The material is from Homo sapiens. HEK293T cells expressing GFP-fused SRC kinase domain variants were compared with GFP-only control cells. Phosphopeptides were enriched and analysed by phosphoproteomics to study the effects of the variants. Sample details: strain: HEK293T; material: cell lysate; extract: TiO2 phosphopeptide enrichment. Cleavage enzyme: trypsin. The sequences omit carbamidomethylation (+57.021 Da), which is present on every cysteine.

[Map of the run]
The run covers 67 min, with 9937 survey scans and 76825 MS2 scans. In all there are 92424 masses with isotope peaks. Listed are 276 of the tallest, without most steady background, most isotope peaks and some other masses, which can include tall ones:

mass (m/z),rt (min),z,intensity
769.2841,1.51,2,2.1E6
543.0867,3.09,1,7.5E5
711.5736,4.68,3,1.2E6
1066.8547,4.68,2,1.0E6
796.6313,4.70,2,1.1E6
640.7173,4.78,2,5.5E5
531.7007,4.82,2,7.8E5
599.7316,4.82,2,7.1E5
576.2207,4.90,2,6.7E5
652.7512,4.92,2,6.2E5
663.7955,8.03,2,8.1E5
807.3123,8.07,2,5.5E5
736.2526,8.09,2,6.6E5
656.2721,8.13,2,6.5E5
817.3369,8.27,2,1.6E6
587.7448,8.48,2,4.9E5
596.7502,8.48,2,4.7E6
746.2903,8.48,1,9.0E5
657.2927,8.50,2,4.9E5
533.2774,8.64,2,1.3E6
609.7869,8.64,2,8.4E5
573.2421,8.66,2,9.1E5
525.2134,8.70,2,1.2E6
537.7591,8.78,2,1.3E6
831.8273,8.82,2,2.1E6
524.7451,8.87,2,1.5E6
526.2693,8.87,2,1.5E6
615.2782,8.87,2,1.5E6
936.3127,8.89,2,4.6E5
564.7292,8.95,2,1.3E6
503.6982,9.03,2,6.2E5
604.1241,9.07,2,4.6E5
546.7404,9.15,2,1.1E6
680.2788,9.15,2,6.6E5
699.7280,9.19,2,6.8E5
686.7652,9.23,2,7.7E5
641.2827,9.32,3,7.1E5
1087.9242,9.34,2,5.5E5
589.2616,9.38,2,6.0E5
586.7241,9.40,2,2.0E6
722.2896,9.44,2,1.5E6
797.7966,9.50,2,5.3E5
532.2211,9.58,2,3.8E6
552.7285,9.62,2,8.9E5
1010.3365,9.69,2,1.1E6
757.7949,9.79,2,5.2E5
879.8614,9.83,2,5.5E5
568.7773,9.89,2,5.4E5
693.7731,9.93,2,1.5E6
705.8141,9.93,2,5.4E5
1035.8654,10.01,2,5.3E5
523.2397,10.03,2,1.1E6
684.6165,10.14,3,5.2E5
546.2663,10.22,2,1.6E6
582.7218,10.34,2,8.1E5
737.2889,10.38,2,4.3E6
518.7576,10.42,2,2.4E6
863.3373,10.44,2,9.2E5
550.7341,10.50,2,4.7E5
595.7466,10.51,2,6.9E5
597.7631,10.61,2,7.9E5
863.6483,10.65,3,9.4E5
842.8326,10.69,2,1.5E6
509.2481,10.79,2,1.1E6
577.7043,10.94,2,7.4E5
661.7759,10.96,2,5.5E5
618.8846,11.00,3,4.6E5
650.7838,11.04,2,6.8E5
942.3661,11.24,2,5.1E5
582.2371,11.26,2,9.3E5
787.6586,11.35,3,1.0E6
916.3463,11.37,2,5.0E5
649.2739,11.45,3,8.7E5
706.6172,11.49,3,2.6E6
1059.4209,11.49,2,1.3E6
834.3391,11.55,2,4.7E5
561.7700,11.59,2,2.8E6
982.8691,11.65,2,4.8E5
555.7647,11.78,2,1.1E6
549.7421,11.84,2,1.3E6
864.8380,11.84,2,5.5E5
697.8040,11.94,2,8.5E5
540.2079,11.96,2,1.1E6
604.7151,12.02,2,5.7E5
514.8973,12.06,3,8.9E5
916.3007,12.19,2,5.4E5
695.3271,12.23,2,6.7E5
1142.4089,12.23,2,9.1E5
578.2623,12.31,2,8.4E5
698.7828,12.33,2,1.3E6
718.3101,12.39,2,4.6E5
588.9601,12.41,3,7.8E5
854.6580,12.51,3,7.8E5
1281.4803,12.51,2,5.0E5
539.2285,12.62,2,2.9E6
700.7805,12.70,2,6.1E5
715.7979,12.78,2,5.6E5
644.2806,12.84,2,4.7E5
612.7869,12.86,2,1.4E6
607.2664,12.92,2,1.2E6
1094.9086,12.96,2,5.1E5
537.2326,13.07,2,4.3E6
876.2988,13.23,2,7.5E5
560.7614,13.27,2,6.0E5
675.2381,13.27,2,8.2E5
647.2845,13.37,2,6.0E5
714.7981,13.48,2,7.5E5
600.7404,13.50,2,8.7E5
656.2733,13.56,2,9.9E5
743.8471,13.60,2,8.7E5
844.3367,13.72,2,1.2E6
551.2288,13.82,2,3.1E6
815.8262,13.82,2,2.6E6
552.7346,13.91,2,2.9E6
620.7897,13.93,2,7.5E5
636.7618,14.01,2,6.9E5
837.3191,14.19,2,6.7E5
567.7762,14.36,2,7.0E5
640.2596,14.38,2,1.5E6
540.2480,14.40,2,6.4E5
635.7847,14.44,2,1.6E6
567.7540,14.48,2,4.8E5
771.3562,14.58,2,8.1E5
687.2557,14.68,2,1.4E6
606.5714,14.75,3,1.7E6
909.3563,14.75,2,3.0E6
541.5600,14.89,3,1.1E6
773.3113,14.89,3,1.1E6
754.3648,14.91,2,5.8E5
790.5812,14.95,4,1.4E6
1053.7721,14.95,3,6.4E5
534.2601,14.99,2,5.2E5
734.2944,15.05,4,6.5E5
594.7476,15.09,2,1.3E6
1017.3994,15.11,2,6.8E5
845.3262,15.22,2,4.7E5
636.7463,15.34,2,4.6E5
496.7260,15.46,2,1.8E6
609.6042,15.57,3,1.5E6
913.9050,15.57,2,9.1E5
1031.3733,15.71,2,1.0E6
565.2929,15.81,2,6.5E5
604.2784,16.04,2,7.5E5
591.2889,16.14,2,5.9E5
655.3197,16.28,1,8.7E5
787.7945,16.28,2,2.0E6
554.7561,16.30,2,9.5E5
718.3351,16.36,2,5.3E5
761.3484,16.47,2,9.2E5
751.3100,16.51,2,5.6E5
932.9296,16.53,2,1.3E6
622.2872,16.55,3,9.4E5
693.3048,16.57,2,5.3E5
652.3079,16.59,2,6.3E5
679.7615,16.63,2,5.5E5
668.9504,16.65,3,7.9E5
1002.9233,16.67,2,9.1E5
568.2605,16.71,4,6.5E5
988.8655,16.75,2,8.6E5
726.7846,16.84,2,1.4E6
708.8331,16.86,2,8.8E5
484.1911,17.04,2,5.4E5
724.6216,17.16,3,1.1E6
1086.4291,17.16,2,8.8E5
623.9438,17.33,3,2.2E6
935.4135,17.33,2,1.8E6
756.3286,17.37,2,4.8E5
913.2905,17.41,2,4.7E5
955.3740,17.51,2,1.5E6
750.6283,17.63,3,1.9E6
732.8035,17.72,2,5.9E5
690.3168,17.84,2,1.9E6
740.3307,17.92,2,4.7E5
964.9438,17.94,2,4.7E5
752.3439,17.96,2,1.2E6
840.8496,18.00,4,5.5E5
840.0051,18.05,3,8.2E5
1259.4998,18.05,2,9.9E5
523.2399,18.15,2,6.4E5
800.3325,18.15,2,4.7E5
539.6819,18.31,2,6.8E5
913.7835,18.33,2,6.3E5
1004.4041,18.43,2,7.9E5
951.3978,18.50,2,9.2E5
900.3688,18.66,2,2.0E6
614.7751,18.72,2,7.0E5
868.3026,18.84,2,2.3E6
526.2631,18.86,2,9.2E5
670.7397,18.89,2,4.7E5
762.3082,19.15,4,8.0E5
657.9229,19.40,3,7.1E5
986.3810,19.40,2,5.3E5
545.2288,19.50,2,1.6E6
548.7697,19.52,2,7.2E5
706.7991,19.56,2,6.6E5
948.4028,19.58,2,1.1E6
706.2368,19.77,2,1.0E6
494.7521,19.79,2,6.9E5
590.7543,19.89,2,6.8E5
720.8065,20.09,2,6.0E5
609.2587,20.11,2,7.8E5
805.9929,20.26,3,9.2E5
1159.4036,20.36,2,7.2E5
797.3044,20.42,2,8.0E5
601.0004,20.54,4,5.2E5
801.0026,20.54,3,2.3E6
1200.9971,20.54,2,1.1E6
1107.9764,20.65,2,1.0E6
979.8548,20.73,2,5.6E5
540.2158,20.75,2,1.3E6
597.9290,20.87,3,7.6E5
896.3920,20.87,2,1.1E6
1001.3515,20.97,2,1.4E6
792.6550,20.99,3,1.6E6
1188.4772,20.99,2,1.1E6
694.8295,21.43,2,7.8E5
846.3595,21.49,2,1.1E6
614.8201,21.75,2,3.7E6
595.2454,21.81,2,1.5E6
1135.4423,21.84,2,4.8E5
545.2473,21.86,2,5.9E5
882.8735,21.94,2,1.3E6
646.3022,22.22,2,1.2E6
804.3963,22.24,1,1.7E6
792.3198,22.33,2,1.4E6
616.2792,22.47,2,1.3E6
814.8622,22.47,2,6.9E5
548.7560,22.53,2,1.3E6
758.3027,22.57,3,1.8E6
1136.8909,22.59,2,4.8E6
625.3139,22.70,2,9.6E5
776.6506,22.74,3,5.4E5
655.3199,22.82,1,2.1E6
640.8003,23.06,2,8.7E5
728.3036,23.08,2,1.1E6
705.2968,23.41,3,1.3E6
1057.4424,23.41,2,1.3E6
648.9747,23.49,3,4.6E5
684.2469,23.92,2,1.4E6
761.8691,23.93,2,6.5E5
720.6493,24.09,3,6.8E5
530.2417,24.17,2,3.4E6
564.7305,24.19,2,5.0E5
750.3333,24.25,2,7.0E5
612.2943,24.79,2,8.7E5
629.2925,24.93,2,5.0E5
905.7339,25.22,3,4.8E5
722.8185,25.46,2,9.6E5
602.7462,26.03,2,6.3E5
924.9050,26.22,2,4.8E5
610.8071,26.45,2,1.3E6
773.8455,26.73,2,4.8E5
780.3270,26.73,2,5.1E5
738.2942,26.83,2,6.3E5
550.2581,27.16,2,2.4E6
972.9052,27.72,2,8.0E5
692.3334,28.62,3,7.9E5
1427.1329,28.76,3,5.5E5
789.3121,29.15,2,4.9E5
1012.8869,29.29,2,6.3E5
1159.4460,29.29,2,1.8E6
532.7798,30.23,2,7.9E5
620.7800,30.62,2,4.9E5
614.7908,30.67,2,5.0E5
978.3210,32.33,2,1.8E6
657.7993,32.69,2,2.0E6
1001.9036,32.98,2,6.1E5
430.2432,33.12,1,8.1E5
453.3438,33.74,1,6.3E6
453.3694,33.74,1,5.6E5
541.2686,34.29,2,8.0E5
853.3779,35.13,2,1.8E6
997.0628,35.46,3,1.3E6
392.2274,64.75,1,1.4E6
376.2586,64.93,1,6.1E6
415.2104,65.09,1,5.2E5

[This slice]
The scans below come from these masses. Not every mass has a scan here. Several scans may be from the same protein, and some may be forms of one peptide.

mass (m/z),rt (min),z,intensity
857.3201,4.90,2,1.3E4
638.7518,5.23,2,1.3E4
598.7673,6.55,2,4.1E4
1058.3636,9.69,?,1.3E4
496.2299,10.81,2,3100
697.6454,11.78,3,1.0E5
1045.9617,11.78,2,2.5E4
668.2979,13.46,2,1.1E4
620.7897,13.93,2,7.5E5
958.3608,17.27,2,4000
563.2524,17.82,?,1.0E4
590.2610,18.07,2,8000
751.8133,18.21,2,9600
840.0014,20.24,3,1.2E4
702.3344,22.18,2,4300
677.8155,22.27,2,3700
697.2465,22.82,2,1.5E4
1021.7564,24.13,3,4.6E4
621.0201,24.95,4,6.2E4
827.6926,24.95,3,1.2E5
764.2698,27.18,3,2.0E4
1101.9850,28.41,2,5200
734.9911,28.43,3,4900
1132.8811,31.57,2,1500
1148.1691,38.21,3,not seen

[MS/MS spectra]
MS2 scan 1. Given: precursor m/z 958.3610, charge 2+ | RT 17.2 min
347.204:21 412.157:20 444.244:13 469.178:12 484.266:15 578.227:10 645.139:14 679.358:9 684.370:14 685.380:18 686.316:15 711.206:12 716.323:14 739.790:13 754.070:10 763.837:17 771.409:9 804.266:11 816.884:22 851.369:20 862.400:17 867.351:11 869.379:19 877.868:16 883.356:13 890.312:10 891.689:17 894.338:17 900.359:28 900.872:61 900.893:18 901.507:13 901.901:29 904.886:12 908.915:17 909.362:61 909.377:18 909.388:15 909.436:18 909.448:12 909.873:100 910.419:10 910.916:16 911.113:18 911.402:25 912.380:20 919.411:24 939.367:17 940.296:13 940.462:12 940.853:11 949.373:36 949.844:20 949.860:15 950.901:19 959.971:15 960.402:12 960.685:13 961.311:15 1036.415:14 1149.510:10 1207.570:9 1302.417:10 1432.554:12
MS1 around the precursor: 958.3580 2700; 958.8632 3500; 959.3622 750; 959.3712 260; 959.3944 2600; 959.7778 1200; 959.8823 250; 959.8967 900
Sequence: AGYSTDESS[Phospho]S[Phospho]SSLHATR, 15%; AGYSTDES[Phospho]S[Phospho]SSSLHATR, 10%; AGY[Phospho]STDESSS[Phospho]SSLHATR, 10%; AGYSTDES[Phospho]SS[Phospho]SSLHATR, 10%; anything else, 55%
Same sequence; the site is what is uncertain.
From: RNA-binding protein FXR2 (FXR2, P51116), if the peptide is right
Fragment assignments, taking the likeliest candidate:
- 347.204: y3
- 484.266: y4
- 684.370: y6
- 771.409: y7
- 894.338: y15^2
- 909.377: parent-H3PO4^2
- 949.844: parent-NH3^2

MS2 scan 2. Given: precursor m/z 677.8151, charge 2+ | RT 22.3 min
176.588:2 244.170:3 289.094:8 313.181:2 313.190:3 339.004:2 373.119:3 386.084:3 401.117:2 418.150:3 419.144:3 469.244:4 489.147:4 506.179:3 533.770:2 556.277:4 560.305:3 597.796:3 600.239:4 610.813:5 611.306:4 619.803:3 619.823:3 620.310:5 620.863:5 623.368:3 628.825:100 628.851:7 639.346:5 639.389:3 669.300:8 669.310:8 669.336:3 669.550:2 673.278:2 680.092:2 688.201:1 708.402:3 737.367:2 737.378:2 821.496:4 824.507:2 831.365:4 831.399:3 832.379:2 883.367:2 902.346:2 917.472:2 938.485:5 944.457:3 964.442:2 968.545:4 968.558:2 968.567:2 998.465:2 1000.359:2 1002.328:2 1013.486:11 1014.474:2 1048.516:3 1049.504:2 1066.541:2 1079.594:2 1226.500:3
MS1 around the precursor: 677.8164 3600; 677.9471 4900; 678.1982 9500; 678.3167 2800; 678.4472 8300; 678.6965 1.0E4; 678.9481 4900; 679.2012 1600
Sequence: CQESLGRLS[Phospho]PK, 99%
From: Synaptotagmin-like protein 4 (SYTL4, Q96C24)
Fragment assignments:
- 244.170: y2
- 289.094: b2
- 313.190: y3-H3PO4
- 401.117: b3-NH3
- 469.244: y8^2
- 533.770: y9^2
- 597.796: y10^2
- 600.239: b5-H2O
- 628.825: parent-H3PO4^2
- 639.389: y6-H3PO4
- 669.300: parent-NH3^2
- 737.367: y6
- 831.365: b7
- 944.457: b8
- 968.558: y9-H3PO4
- 1013.486: b9-H3PO4
- 1048.516: y9-H2O
- 1049.504: y9-NH3
- 1066.541: y9

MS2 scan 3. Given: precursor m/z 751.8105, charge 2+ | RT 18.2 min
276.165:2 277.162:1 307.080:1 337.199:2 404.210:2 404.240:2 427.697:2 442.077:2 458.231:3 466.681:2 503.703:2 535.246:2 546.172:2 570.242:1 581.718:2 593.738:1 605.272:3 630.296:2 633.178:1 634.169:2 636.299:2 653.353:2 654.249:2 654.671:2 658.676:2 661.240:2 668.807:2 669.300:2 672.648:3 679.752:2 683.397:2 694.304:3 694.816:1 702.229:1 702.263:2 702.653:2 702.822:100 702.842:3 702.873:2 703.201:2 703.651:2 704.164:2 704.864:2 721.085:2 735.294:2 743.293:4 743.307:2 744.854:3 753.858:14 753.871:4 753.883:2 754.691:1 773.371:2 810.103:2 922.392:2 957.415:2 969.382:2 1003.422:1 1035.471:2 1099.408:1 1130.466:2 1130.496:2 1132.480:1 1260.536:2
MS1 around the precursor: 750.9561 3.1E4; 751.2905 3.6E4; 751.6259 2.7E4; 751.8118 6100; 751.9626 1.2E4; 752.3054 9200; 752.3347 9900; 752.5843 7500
Sequence: S[Phospho]RWNQDTMEQK, 90%
From: Splicing factor 1 (SF1, Q15637)
Fragment assignments:
- 307.080: b2-NH3
- 404.210: y3
- 535.246: y4
- 636.299: y5
- 702.822: parent-H3PO4^2
- 743.293: parent-NH3^2
- 1099.408: b8
- 1130.466: b9-H3PO4

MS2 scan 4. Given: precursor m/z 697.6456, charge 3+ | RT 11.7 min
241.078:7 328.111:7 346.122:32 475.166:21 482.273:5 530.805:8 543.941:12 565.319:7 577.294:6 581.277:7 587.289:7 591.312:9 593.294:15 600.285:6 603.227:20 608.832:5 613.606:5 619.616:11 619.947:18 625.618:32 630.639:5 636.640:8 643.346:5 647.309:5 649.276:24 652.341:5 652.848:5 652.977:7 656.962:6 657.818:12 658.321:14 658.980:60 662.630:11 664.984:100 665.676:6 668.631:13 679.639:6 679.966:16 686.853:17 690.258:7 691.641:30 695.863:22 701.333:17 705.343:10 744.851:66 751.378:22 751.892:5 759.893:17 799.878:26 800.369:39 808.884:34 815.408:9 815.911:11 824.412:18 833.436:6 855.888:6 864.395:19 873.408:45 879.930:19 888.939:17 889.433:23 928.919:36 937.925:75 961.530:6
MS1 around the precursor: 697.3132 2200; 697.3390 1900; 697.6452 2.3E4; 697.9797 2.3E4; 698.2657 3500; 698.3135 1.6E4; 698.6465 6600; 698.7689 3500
Sequence: SEEEQSSSS[Phospho]VKKDETNVK, 75%; SEEEQSSS[Phospho]SVKKDETNVK, 25%
Same sequence; the site is what is uncertain.
From: Heterogeneous nuclear ribonucleoproteins C1/C2 (HNRNPC, P07910)
Fragment assignments, taking the likeliest candidate:
- 328.111: b3-H2O
- 346.122: b3
- 475.166: b4
- 530.805: y9^2
- 565.319: y10-H3PO4^2
- 603.227: b5
- 608.832: y11-H3PO4^2
- 625.618: y16^3
- 652.341: y12-H3PO4^2
- 652.848: y12-H3PO4^2 13C
- 657.818: y11^2
- 658.321: y11^2 13C
- 664.984: parent-H3PO4^3
- 668.631: y17^3
- 690.258: b6
- 691.641: parent-H2O^3
- 695.863: y13-H3PO4^2
- 701.333: y12^2
- 705.343: y6
- 744.851: y13^2
- 759.893: y14-H3PO4^2
- 799.878: y14-H2O^2
- 800.369: y14-NH3^2
- 808.884: y14^2
- 824.412: y15-H3PO4^2
- 833.436: y7
- 864.395: y15-H2O^2
- 873.408: y15^2
- 888.939: y16-H3PO4^2
- 889.433: y16-H3PO4^2 13C
- 928.919: y16-H2O^2
- 937.925: y16^2
- 961.530: y8

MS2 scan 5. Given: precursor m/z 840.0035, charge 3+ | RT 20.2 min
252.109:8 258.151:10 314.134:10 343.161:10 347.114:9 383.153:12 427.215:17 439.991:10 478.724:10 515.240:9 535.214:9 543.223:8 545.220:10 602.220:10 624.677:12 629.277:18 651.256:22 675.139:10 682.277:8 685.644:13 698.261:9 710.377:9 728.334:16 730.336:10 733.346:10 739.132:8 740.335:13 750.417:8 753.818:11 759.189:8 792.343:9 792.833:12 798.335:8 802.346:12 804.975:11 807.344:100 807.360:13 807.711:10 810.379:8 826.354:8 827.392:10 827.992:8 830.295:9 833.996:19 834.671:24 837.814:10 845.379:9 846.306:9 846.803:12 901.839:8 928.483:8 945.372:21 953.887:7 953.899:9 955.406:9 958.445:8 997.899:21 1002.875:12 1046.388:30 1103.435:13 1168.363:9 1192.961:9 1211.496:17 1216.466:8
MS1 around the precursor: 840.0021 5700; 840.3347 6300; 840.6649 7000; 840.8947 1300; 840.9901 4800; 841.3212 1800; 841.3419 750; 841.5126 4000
Sequence: PSEISDSQGSDS[Phospho]EYEVDSNHQK, 35%; PSEISDSQGS[Phospho]DSEYEVDSNHQK, 30%; PSEISDSQGSDSEY[Phospho]EVDSNHQK, 25%; anything else, 10%
Same sequence; the site is what is uncertain.
From: Protein sidekick-2 (SDK2, Q58EX2)
Fragment assignments, taking the likeliest candidate:
- 314.134: b3
- 427.215: b4
- 478.724: y8^2
- 629.277: b6
- 728.334: y6
- 807.344: parent-H3PO4^3
- 810.379: y7-NH3
- 826.354: b8-H2O
- 827.392: y7
- 833.996: parent-H2O^3
- 837.814: y14^2
- 901.839: y15^2
- 945.372: y16^2
- 953.887: y17-H3PO4^2
- 1002.875: y17^2
- 1046.388: y18^2
- 1103.435: b11

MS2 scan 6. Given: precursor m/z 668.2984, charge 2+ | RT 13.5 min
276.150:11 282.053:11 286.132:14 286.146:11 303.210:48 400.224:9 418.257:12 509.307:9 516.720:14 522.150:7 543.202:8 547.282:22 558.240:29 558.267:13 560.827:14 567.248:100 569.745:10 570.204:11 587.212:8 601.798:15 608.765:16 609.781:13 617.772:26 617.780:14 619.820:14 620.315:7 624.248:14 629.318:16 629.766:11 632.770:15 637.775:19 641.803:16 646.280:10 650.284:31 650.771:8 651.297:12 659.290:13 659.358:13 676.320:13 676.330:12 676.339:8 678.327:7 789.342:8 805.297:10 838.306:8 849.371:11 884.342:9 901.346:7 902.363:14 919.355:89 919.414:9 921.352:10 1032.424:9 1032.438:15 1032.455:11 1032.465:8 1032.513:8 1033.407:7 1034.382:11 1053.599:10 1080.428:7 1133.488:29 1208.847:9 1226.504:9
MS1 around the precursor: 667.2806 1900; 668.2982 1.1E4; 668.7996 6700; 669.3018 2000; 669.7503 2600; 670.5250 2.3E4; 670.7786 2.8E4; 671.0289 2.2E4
Sequence: TTTIY[Phospho]EEDKR, 99%
From: Kinesin-like protein KIF23 (KIF23, Q02241)
Fragment assignments:
- 303.210: y2
- 400.224: y3-H2O
- 516.720: y7^2
- 547.282: y4
- 558.240: y8-H2O^2
- 567.248: y8^2
- 587.212: int(TIY[Phospho]E)
- 608.765: y9-H2O^2
- 617.772: y9^2
- 659.290: parent-H2O^2
- 676.330: y5
- 901.346: y6-H2O
- 919.355: y6
- 1032.438: y7
- 1133.488: y8

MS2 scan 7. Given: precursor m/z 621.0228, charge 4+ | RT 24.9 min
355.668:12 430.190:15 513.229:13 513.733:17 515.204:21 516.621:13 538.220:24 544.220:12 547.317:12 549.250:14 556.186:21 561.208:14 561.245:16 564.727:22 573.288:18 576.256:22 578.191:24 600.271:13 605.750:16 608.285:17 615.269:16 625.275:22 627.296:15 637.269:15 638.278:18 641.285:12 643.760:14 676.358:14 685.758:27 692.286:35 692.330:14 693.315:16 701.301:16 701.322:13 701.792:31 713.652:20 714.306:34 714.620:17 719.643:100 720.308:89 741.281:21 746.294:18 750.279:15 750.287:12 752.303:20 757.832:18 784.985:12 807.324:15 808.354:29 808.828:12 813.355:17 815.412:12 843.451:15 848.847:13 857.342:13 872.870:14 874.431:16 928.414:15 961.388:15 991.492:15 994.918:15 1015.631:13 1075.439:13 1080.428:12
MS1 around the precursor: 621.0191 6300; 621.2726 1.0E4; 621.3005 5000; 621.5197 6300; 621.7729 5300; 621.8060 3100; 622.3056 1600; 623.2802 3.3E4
Sequence: LLPEGEETLESDDEKDEHTS[Phospho]K, 40%; LLPEGEETLES[Phospho]DDEKDEHTSK, 25%; LLPEGEETLESDDEKDEHT[Phospho]SK, 20%
Same sequence; the site is what is uncertain.
From: UPF0690 protein C1orf52 (C1orf52, Q8N6N3)
Fragment assignments, taking the likeliest candidate:
- 538.220: y13^3
- 685.758: y11^2
- 701.301: y12-H3PO4^2
- 741.281: y12-H2O^2
- 750.279: y12^2
- 752.303: y19^3
- 757.832: y13-H3PO4^2
- 808.354: y14-H3PO4^2
- 857.342: y14^2
- 872.870: y15-H3PO4^2

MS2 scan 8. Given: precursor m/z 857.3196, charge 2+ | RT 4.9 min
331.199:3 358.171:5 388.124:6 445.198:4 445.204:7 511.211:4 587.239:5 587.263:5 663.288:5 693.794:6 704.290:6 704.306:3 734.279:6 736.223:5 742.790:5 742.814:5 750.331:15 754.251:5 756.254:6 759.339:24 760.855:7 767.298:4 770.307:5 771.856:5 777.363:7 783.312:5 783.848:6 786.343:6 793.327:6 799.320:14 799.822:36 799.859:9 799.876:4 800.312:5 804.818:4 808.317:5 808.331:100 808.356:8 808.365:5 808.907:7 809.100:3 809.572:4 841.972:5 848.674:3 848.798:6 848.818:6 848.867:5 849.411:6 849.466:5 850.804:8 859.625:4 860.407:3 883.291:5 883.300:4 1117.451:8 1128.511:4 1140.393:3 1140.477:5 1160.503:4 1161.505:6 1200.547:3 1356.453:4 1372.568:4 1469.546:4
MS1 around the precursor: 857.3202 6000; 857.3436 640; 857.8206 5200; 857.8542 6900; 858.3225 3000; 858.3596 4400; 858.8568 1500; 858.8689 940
Sequence: NDKSEEEQS[Phospho]SSS[Phospho]VK, 30%; NDKSEEEQS[Phospho]SS[Phospho]SVK, 20%; NDKSEEEQS[Phospho]S[Phospho]SSVK, 15%; NDKSEEEQSSS[Phospho]S[Phospho]VK, 10%; anything else, 25%
Same sequence; the site is what is uncertain.
From: Heterogeneous nuclear ribonucleoproteins C1/C2 (HNRNPC, P07910), if the peptide is right
Fragment assignments, taking the likeliest candidate:
- 358.171: b3
- 445.204: b4
- 587.239: y5
- 693.794: y12-H3PO4^2
- 734.279: y12-NH3^2
- 736.223: y6-H2O
- 742.790: y12^2
- 754.251: y6
- 808.331: parent-H3PO4^2
- 848.798: parent-NH3^2
- 1140.393: y9
- 1356.453: y11
- 1469.546: b13-H3PO4

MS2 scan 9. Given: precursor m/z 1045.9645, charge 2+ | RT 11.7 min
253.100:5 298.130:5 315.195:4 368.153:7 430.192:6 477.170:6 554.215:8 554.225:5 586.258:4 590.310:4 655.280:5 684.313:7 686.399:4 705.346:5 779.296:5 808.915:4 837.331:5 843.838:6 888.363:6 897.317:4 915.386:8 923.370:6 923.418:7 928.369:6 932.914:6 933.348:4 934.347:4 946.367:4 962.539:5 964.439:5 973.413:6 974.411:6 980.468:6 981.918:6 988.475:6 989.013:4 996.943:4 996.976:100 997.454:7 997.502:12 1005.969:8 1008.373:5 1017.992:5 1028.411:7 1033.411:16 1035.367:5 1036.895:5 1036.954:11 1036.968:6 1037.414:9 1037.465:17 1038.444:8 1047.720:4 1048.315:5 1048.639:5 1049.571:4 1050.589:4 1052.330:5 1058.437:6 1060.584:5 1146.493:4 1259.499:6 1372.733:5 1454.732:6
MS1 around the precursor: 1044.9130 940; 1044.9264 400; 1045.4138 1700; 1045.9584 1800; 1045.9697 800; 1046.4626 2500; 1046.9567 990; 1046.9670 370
Sequence: S[Phospho]EEEQSSSSVKKDETNVK, 20%; SEEEQSSSS[Phospho]VKKDETNVK, 15%; SEEEQSS[Phospho]SSVKKDETNVK, 10%; SEEEQSSS[Phospho]SVKKDETNVK, 5%; anything else, 50%
Same sequence; the site is what is uncertain.
From: Heterogeneous nuclear ribonucleoproteins C1/C2 (HNRNPC, P07910), if the peptide is right
Fragment assignments, taking the likeliest candidate:
- 590.310: y5
- 705.346: y6
- 923.370: b16^2
- 933.348: b9-H3PO4
- 934.347: b9-H3PO4 13C
- 996.976: parent-H3PO4^2
- 1036.954: parent-H2O^2
- 1037.465: parent-NH3^2
- 1060.584: y9

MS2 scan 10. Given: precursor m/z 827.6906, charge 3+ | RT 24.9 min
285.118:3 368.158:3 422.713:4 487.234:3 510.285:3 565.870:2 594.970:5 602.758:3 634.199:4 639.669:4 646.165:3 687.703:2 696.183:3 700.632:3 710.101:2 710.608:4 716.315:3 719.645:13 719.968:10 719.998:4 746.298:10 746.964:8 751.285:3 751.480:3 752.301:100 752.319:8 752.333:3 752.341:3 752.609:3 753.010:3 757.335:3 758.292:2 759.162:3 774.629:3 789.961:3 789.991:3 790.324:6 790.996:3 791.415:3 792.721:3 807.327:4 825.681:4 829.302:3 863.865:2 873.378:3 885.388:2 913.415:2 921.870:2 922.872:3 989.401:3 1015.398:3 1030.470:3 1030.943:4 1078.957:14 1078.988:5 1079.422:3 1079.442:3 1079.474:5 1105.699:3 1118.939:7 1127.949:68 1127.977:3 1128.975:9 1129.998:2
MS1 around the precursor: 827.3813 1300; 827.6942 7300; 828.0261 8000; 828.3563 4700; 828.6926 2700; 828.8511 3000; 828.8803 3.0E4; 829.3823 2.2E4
Sequence: LLPEGEETLES[Phospho]DDEKDEHTSK, 75%; LLPEGEET[Phospho]LESDDEKDEHTSK, 15%
Same sequence; the site is what is uncertain.
From: UPF0690 protein C1orf52 (C1orf52, Q8N6N3)
Fragment assignments, taking the likeliest candidate:
- 368.158: int(EHT)
- 422.713: y7^2
- 487.234: y8^2
- 716.315: y6
- 752.301: y19^3
- 789.991: y20^3
- 790.324: y20^3 13C
- 921.870: y15^2
- 1078.957: y19-H3PO4^2
- 1079.422: y18^2
- 1118.939: y19-H2O^2
- 1127.949: y19^2

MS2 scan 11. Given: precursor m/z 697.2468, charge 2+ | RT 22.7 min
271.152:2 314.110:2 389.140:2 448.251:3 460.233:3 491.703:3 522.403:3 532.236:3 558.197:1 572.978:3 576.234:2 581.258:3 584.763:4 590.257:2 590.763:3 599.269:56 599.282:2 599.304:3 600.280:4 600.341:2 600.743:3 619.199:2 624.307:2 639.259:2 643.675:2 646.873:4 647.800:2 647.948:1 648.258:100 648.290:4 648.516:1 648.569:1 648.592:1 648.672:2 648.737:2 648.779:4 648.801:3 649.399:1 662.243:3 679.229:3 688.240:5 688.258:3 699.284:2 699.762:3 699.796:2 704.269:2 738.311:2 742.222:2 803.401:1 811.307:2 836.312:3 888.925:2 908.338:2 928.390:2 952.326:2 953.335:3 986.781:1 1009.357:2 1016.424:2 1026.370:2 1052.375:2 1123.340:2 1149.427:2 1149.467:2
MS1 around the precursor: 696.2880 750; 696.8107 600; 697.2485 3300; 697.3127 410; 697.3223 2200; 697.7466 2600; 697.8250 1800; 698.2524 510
Sequence: RNPWS[Phospho]DDES[Phospho]K, 95%
From: DNA topoisomerase 2-beta (TOP2B, Q02880)
Fragment assignments:
- 271.152: b2
- 314.110: y2
- 491.703: b8-H3PO4^2
- 619.199: y9^2
- 648.258: parent-H3PO4^2
- 688.240: parent-H2O^2
- 742.222: y6-H3PO4
- 836.312: b6
- 1123.340: y8

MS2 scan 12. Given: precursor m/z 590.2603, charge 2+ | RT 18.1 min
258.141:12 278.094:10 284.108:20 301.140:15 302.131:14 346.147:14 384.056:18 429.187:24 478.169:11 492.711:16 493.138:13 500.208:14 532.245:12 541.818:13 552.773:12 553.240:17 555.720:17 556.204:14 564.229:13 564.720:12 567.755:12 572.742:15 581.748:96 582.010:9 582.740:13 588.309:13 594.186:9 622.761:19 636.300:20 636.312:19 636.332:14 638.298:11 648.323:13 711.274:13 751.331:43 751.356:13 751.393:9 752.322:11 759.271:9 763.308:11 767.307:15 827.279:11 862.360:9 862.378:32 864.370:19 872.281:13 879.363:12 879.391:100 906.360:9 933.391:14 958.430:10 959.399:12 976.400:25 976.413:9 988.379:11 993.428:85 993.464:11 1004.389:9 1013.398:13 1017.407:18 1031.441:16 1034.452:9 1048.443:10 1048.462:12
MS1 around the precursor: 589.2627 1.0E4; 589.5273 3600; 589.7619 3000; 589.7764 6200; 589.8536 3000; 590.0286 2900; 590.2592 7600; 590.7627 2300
Sequence: WNQDTMEQK, 99%
From: Splicing factor 1 (SF1, Q15637)
Fragment assignments:
- 258.141: y2-NH3
- 429.187: b3
- 581.748: parent-NH3^2
- 636.300: y5
- 751.331: y6
- 759.271: b6-NH3
- 862.360: y7-NH3
- 879.391: y7
- 976.400: y8-NH3
- 993.428: y8

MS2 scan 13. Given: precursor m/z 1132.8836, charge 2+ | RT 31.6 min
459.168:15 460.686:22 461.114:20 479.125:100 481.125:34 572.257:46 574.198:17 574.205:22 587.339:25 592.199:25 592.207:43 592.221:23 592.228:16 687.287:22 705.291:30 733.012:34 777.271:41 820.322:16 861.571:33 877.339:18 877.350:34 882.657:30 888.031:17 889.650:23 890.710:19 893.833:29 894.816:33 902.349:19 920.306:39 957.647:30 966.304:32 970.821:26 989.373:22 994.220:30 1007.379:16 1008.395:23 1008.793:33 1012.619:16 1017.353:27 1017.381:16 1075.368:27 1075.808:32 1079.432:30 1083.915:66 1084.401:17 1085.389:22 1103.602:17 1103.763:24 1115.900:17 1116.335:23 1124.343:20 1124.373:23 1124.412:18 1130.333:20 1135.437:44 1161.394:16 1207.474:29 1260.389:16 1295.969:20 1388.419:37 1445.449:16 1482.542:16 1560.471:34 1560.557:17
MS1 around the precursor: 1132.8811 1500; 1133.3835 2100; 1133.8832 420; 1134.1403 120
Sequence: MESEGGADDS[Phospho]AEEGDLLDDDD, 85%; anything else, 15%
From: Heterogeneous nuclear ribonucleoproteins C1/C2 (HNRNPC, P07910)
Fragment assignments:
- 461.114: y4-H2O
- 479.125: y4
- 574.198: y5-H2O
- 592.207: y5
- 687.287: y6-H2O
- 705.291: y6
- 777.271: b8
- 820.322: y7
- 877.339: y8
- 1124.373: parent-NH3^2
- 1130.333: b11
- 1135.437: y10
- 1161.394: b12-H3PO4
- 1388.419: b13
- 1445.449: b14
- 1560.471: b15

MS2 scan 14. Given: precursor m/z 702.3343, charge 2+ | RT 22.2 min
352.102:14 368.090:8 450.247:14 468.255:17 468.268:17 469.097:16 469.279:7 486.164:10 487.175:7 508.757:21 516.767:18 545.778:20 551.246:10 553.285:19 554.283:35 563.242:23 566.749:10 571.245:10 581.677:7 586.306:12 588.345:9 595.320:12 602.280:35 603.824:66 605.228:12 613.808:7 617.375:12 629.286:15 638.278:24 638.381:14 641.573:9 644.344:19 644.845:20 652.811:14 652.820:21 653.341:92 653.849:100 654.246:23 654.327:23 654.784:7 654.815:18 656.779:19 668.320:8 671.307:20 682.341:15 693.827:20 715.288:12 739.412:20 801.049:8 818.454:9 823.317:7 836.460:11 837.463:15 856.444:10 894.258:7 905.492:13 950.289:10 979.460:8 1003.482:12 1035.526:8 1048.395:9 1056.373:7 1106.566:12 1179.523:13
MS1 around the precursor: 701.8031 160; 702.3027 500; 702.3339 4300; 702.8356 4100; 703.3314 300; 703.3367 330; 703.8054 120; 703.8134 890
Sequence: ISAES[Phospho]PTGLPSHK, 98%
From: Synaptotagmin-like protein 4 (SYTL4, Q96C24)
Fragment assignments:
- 450.247: y4-H2O
- 468.255: y4
- 553.285: y11-H3PO4^2
- 566.749: y10^2
- 602.280: y11^2
- 629.286: b12^2
- 653.341: parent-H3PO4^2
- 668.320: b7-H3PO4
- 693.827: parent-NH3^2
- 739.412: y7
- 818.454: y8-H2O
- 823.317: b8
- 836.460: y8
- 905.492: y9-H3PO4

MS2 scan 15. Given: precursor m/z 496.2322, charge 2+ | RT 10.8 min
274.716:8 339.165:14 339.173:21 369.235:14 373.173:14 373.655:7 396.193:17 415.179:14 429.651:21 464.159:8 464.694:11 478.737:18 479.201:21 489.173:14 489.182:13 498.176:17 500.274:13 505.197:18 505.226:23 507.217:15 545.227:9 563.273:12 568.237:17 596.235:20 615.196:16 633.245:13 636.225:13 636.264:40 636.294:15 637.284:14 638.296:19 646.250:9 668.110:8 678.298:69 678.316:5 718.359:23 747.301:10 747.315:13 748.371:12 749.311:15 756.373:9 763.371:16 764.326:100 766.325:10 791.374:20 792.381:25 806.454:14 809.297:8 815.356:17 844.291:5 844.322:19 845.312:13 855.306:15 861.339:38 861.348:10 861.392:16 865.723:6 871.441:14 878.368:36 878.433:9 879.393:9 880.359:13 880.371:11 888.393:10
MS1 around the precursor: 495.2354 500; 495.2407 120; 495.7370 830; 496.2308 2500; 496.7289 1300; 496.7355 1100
Sequence: LNQMDQDK, 90%
From: DNA replication licensing factor MCM2 (MCM2, P49736)
Fragment assignments:
- 339.165: b3-NH3
- 373.173: y3-NH3
- 373.655: y6-H2O^2
- 489.173: int(NQMD)
- 505.226: y4
- 636.264: y5
- 747.301: y6-NH3
- 764.326: y6
- 861.339: y7-NH3
- 878.368: y7

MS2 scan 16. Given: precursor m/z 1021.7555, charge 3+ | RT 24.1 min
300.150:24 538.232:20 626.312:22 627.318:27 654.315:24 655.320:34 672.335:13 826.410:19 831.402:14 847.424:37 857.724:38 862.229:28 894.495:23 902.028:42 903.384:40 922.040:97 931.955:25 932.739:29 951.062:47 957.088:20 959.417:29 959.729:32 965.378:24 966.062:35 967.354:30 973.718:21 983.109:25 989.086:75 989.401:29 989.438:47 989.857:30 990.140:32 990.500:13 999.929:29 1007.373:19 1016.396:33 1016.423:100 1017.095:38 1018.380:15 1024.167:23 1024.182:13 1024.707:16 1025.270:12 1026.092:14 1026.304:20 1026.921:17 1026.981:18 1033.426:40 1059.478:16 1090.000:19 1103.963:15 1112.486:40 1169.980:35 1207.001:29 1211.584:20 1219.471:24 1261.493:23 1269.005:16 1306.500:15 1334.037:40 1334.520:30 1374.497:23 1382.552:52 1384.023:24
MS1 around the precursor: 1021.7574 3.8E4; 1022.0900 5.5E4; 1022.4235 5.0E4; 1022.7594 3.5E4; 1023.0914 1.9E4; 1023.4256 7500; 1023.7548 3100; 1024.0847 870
Sequence: VAEPGAEATSSTGEES[Phospho]GS[Phospho]EHPPAVPMHNK, 25%; VAEPGAEATSS[Phospho]TGEES[Phospho]GSEHPPAVPMHNK, 15%; VAEPGAEATSS[Phospho]TGEESGS[Phospho]EHPPAVPMHNK, 10%; VAEPGAEATSST[Phospho]GEES[Phospho]GSEHPPAVPMHNK, 5%; anything else, 45%
Same sequence; the site is what is uncertain.
From: Ribosomal RNA processing protein 1 homolog B (RRP1B, Q14684), if the peptide is right
Fragment assignments, taking the likeliest candidate:
- 300.150: b3
- 626.312: y5
- 654.315: b7
- 826.410: b9
- 922.040: y26^3
- 989.086: parent-H3PO4^3
- 990.500: y9
- 1026.921: y19-H3PO4^2
- 1219.471: b24^2
- 1261.493: y23-NH3^2
- 1334.037: y25^2
- 1382.552: y26^2

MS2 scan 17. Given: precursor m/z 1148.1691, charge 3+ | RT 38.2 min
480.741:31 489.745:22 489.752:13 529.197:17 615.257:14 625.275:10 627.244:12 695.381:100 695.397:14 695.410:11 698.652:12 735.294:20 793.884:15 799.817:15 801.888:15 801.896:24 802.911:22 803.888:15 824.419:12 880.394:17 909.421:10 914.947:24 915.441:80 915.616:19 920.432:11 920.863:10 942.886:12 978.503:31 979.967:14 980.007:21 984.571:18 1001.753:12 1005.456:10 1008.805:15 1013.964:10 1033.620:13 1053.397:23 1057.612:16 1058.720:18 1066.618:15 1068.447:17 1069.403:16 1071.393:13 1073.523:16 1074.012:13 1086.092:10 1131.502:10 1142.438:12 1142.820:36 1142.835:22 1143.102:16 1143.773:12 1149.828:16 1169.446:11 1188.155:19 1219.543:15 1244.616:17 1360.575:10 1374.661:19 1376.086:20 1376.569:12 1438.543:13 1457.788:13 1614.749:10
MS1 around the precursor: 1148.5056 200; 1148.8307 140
Sequence: DPDSNPY[Phospho]SLLDTSEPEPPVDSEPGEPPPASAR, 50%; anything else, 50%
From: RNA-binding protein FXR2 (FXR2, P51116), if the peptide is right
Fragment assignments:
- 480.741: y10-H2O^2
- 489.752: y10^2
- 529.197: b5
- 695.381: y7
- 801.888: y16^2
- 824.419: y8
- 914.947: y18^2
- 978.503: y10
- 1013.964: y20-H2O^2
- 1069.403: b9

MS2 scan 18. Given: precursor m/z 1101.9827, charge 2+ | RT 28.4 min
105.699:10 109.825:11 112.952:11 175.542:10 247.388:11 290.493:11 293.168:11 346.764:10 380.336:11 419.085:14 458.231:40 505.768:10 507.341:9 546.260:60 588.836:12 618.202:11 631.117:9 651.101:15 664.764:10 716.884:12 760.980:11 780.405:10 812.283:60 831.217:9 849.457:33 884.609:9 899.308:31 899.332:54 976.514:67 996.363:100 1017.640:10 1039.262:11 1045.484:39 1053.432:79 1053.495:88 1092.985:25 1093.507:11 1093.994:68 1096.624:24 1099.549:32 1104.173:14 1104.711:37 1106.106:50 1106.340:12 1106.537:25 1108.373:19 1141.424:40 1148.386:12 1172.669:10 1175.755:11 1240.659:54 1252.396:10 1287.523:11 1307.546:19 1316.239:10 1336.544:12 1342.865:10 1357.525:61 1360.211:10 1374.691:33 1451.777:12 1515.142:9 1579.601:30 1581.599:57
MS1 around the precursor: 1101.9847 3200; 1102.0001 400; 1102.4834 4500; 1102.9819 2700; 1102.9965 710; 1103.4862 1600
Sequence: S[Phospho]KSQDADSPGSSGAPENLTFK, 85%; anything else, 15%
From: Afadin (AFDN, P55196)
Fragment assignments:
- 812.283: b7
- 899.308: b8
- 976.514: y9
- 996.363: b9
- 1092.985: parent-H2O^2
- 1581.599: b16

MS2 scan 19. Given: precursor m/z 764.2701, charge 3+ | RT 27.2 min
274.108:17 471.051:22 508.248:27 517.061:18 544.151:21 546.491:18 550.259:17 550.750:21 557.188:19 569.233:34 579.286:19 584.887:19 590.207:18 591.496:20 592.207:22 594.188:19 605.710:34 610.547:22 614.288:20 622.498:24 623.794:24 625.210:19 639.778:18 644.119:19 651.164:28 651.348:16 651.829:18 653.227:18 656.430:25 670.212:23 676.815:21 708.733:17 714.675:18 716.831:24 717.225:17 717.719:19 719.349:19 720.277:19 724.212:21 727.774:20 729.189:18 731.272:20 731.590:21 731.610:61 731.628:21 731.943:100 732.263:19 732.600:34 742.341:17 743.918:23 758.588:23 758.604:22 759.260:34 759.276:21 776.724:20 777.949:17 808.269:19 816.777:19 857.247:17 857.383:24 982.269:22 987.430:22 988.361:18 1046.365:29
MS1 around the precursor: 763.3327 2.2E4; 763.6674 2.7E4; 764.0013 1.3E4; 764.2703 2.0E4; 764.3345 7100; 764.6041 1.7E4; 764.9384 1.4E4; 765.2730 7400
Sequence: unidentified

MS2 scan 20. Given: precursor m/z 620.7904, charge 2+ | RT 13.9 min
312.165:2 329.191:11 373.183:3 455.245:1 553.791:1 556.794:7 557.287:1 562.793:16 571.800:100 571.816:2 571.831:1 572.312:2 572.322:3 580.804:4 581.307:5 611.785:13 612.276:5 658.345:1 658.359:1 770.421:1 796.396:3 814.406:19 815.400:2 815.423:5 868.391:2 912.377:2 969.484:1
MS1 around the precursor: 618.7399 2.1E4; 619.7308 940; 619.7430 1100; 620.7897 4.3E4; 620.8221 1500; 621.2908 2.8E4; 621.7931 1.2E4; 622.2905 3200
Sequence: RTDALTSS[Phospho]PGR, 75%; RTDALTS[Phospho]SPGR, 15%
Same sequence; the site is what is uncertain.
From: DNA replication licensing factor MCM2 (MCM2, P49736)
Fragment assignments, taking the likeliest candidate:
- 312.165: y3-NH3
- 329.191: y3
- 373.183: b3
- 571.800: parent-H3PO4^2
- 611.785: parent-H2O^2
- 612.276: parent-NH3^2
- 658.345: b6
- 770.421: y8-H3PO4
- 814.406: b8-H3PO4
- 868.391: y8
- 912.377: b8

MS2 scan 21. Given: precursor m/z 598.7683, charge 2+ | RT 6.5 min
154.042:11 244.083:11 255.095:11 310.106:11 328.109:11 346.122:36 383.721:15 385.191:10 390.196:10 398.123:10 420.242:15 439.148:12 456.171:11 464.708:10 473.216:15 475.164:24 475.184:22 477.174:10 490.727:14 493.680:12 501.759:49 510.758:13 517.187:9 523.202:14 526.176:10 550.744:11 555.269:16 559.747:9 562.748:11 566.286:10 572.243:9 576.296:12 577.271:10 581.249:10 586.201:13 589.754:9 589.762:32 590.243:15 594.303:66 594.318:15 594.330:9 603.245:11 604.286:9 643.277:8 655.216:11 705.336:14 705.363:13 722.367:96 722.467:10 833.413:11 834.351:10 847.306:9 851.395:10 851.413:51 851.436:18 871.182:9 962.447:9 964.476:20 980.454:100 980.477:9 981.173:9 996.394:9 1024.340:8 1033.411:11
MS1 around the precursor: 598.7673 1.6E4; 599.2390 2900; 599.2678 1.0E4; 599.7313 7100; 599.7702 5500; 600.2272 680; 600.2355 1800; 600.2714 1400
Sequence: SEEEQSSSSVK, 99%
From: Heterogeneous nuclear ribonucleoproteins C1/C2 (HNRNPC, P07910)
Fragment assignments:
- 328.109: b3-H2O
- 346.122: b3
- 420.242: y4
- 475.164: b4
- 490.727: y9^2
- 576.296: y6-H2O
- 577.271: y6-NH3
- 586.201: b5-NH3
- 589.762: parent-H2O^2
- 590.243: parent-NH3^2
- 594.303: y6
- 705.336: y7-NH3
- 722.367: y7
- 851.413: y8
- 962.447: y9-H2O
- 980.454: y9

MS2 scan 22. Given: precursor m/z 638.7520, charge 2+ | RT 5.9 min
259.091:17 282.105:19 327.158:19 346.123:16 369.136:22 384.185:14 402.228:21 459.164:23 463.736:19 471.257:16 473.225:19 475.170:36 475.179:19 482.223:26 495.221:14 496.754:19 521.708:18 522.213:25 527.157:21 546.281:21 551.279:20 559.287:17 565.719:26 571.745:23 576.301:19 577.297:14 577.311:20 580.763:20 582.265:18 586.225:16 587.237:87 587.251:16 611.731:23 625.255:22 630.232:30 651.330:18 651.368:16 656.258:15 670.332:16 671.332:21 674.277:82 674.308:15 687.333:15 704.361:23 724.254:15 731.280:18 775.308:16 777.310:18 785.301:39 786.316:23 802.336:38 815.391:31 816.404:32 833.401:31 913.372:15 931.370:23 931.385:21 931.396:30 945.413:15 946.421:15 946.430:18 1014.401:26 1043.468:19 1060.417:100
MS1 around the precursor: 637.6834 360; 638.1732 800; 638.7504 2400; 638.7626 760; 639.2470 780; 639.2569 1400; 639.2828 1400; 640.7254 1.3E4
Against scan 21, the neutral mass is about 79.97 Da heavier. Recurring here: that scan's b3 and b4. Shifted by that mass: that scan's y6 to 674.277, y7 to 802.336, y8 to 931.370, y9 to 1060.417.
Sequence: SEEEQSSSS[Phospho]VK, 55%; SEEEQSSS[Phospho]SVK, 35%; SEEEQSS[Phospho]SSVK, 5%
Same sequence; the site is what is uncertain.
From: Heterogeneous nuclear ribonucleoproteins C1/C2 (HNRNPC, P07910)
Fragment assignments, taking the likeliest candidate:
- 346.123: b3
- 402.228: y4-H3PO4
- 475.170: b4
- 521.708: y9-H2O^2
- 576.301: y6-H3PO4
- 586.225: y10-H2O^2
- 587.237: y5
- 630.232: parent-NH3^2
- 656.258: y6-H2O
- 674.277: y6
- 704.361: y7-H3PO4
- 785.301: y7-NH3
- 802.336: y7
- 833.401: y8-H3PO4
- 913.372: y8-H2O
- 931.370: y8
- 1060.417: y9

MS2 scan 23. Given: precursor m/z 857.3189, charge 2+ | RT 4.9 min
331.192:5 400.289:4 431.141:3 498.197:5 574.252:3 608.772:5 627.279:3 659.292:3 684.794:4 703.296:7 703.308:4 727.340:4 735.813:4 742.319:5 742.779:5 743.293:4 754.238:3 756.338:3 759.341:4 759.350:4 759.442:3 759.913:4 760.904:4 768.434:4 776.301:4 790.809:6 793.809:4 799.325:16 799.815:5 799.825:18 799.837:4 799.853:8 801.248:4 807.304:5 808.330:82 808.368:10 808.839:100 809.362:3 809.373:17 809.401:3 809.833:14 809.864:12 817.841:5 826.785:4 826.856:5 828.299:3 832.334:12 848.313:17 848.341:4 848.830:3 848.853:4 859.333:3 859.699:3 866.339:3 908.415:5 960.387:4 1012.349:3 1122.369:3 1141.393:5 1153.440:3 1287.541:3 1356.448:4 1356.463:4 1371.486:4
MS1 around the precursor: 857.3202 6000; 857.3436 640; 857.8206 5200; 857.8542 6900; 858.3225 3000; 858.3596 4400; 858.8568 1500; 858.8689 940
Sequence: NDKSEEEQS[Phospho]SS[Phospho]SVK, 20%; NDKSEEEQS[Phospho]SSS[Phospho]VK, 15%; NDKSEEEQS[Phospho]S[Phospho]SSVK, 15%; NDKSEEEQSS[Phospho]SS[Phospho]VK, 15%; anything else, 35%
Same sequence; the site is what is uncertain.
From: Heterogeneous nuclear ribonucleoproteins C1/C2 (HNRNPC, P07910), if the peptide is right
Fragment assignments, taking the likeliest candidate:
- 574.252: b5
- 703.296: b6
- 742.779: y12^2
- 754.238: y6
- 808.330: parent-H3PO4^2
- 832.334: b7
- 848.313: parent-H2O^2
- 960.387: b8
- 1122.369: y9-H2O
- 1356.463: y11

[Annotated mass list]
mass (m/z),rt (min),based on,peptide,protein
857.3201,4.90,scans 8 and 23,NDKSEEEQS[Phospho]SSS[Phospho]VK (only a guess),"HNRNPC, if the peptide is right"
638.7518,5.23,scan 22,SEEEQSSSS[Phospho]VK (site uncertain),HNRNPC
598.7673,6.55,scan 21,SEEEQSSSSVK,HNRNPC
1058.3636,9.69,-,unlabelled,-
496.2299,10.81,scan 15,LNQMDQDK,MCM2
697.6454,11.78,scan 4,SEEEQSSSS[Phospho]VKKDETNVK (site uncertain),HNRNPC
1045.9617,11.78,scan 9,S[Phospho]EEEQSSSSVKKDETNVK (only a guess),"HNRNPC, if the peptide is right"
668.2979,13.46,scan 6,TTTIY[Phospho]EEDKR,KIF23
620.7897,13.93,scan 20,RTDALTSS[Phospho]PGR (site uncertain),MCM2
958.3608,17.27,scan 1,AGYSTDESS[Phospho]S[Phospho]SSLHATR (only a guess),"FXR2, if the peptide is right"
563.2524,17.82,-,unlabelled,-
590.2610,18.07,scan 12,WNQDTMEQK,SF1
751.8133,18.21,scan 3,S[Phospho]RWNQDTMEQK,SF1
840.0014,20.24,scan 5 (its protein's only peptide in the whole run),PSEISDSQGSDS[Phospho]EYEVDSNHQK (site uncertain),SDK2 (rests on one peptide)
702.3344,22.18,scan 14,ISAES[Phospho]PTGLPSHK,SYTL4
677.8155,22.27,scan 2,CQESLGRLS[Phospho]PK,SYTL4
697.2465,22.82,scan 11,RNPWS[Phospho]DDES[Phospho]K,TOP2B
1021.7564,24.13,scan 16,VAEPGAEATSSTGEES[Phospho]GS[Phospho]EHPPAVPMHNK (only a guess),"RRP1B, if the peptide is right"
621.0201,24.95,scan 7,LLPEGEETLESDDEKDEHTS[Phospho]K (site uncertain),C1orf52
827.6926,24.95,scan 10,LLPEGEETLES[Phospho]DDEKDEHTSK (site uncertain),C1orf52
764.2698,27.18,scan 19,unlabelled,-
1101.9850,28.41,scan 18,S[Phospho]KSQDADSPGSSGAPENLTFK,AFDN
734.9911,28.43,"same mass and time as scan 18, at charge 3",S[Phospho]KSQDADSPGSSGAPENLTFK,AFDN
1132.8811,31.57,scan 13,MESEGGADDS[Phospho]AEEGDLLDDDD,HNRNPC
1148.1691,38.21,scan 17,DPDSNPY[Phospho]SLLDTSEPEPPVDSEPGEPPPASAR (uncertain),"FXR2, if the peptide is right"

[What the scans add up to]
- Scans 2 and 14: 2 peptides of Synaptotagmin-like protein 4 (SYTL4, Q96C24). These scans cover residues 66-76 and 484-496 of its 671 residues.
- Scans 3 and 12: 2 peptides of Splicing factor 1 (SF1, Q15637). These scans cover residues 20-30 of its 639 residues.
- Scans 4, 13, 21 and 22: 3 peptides of Heterogeneous nuclear ribonucleoproteins C1/C2 (HNRNPC, P07910). These scans cover residues 233-271 of its 306 residues. Scans 8, 9 and 23 may belong here too.
- Scans 15 and 20: 2 peptides of DNA replication licensing factor MCM2 (MCM2, P49736). These scans cover residues 34-44 and 735-742 of its 904 residues.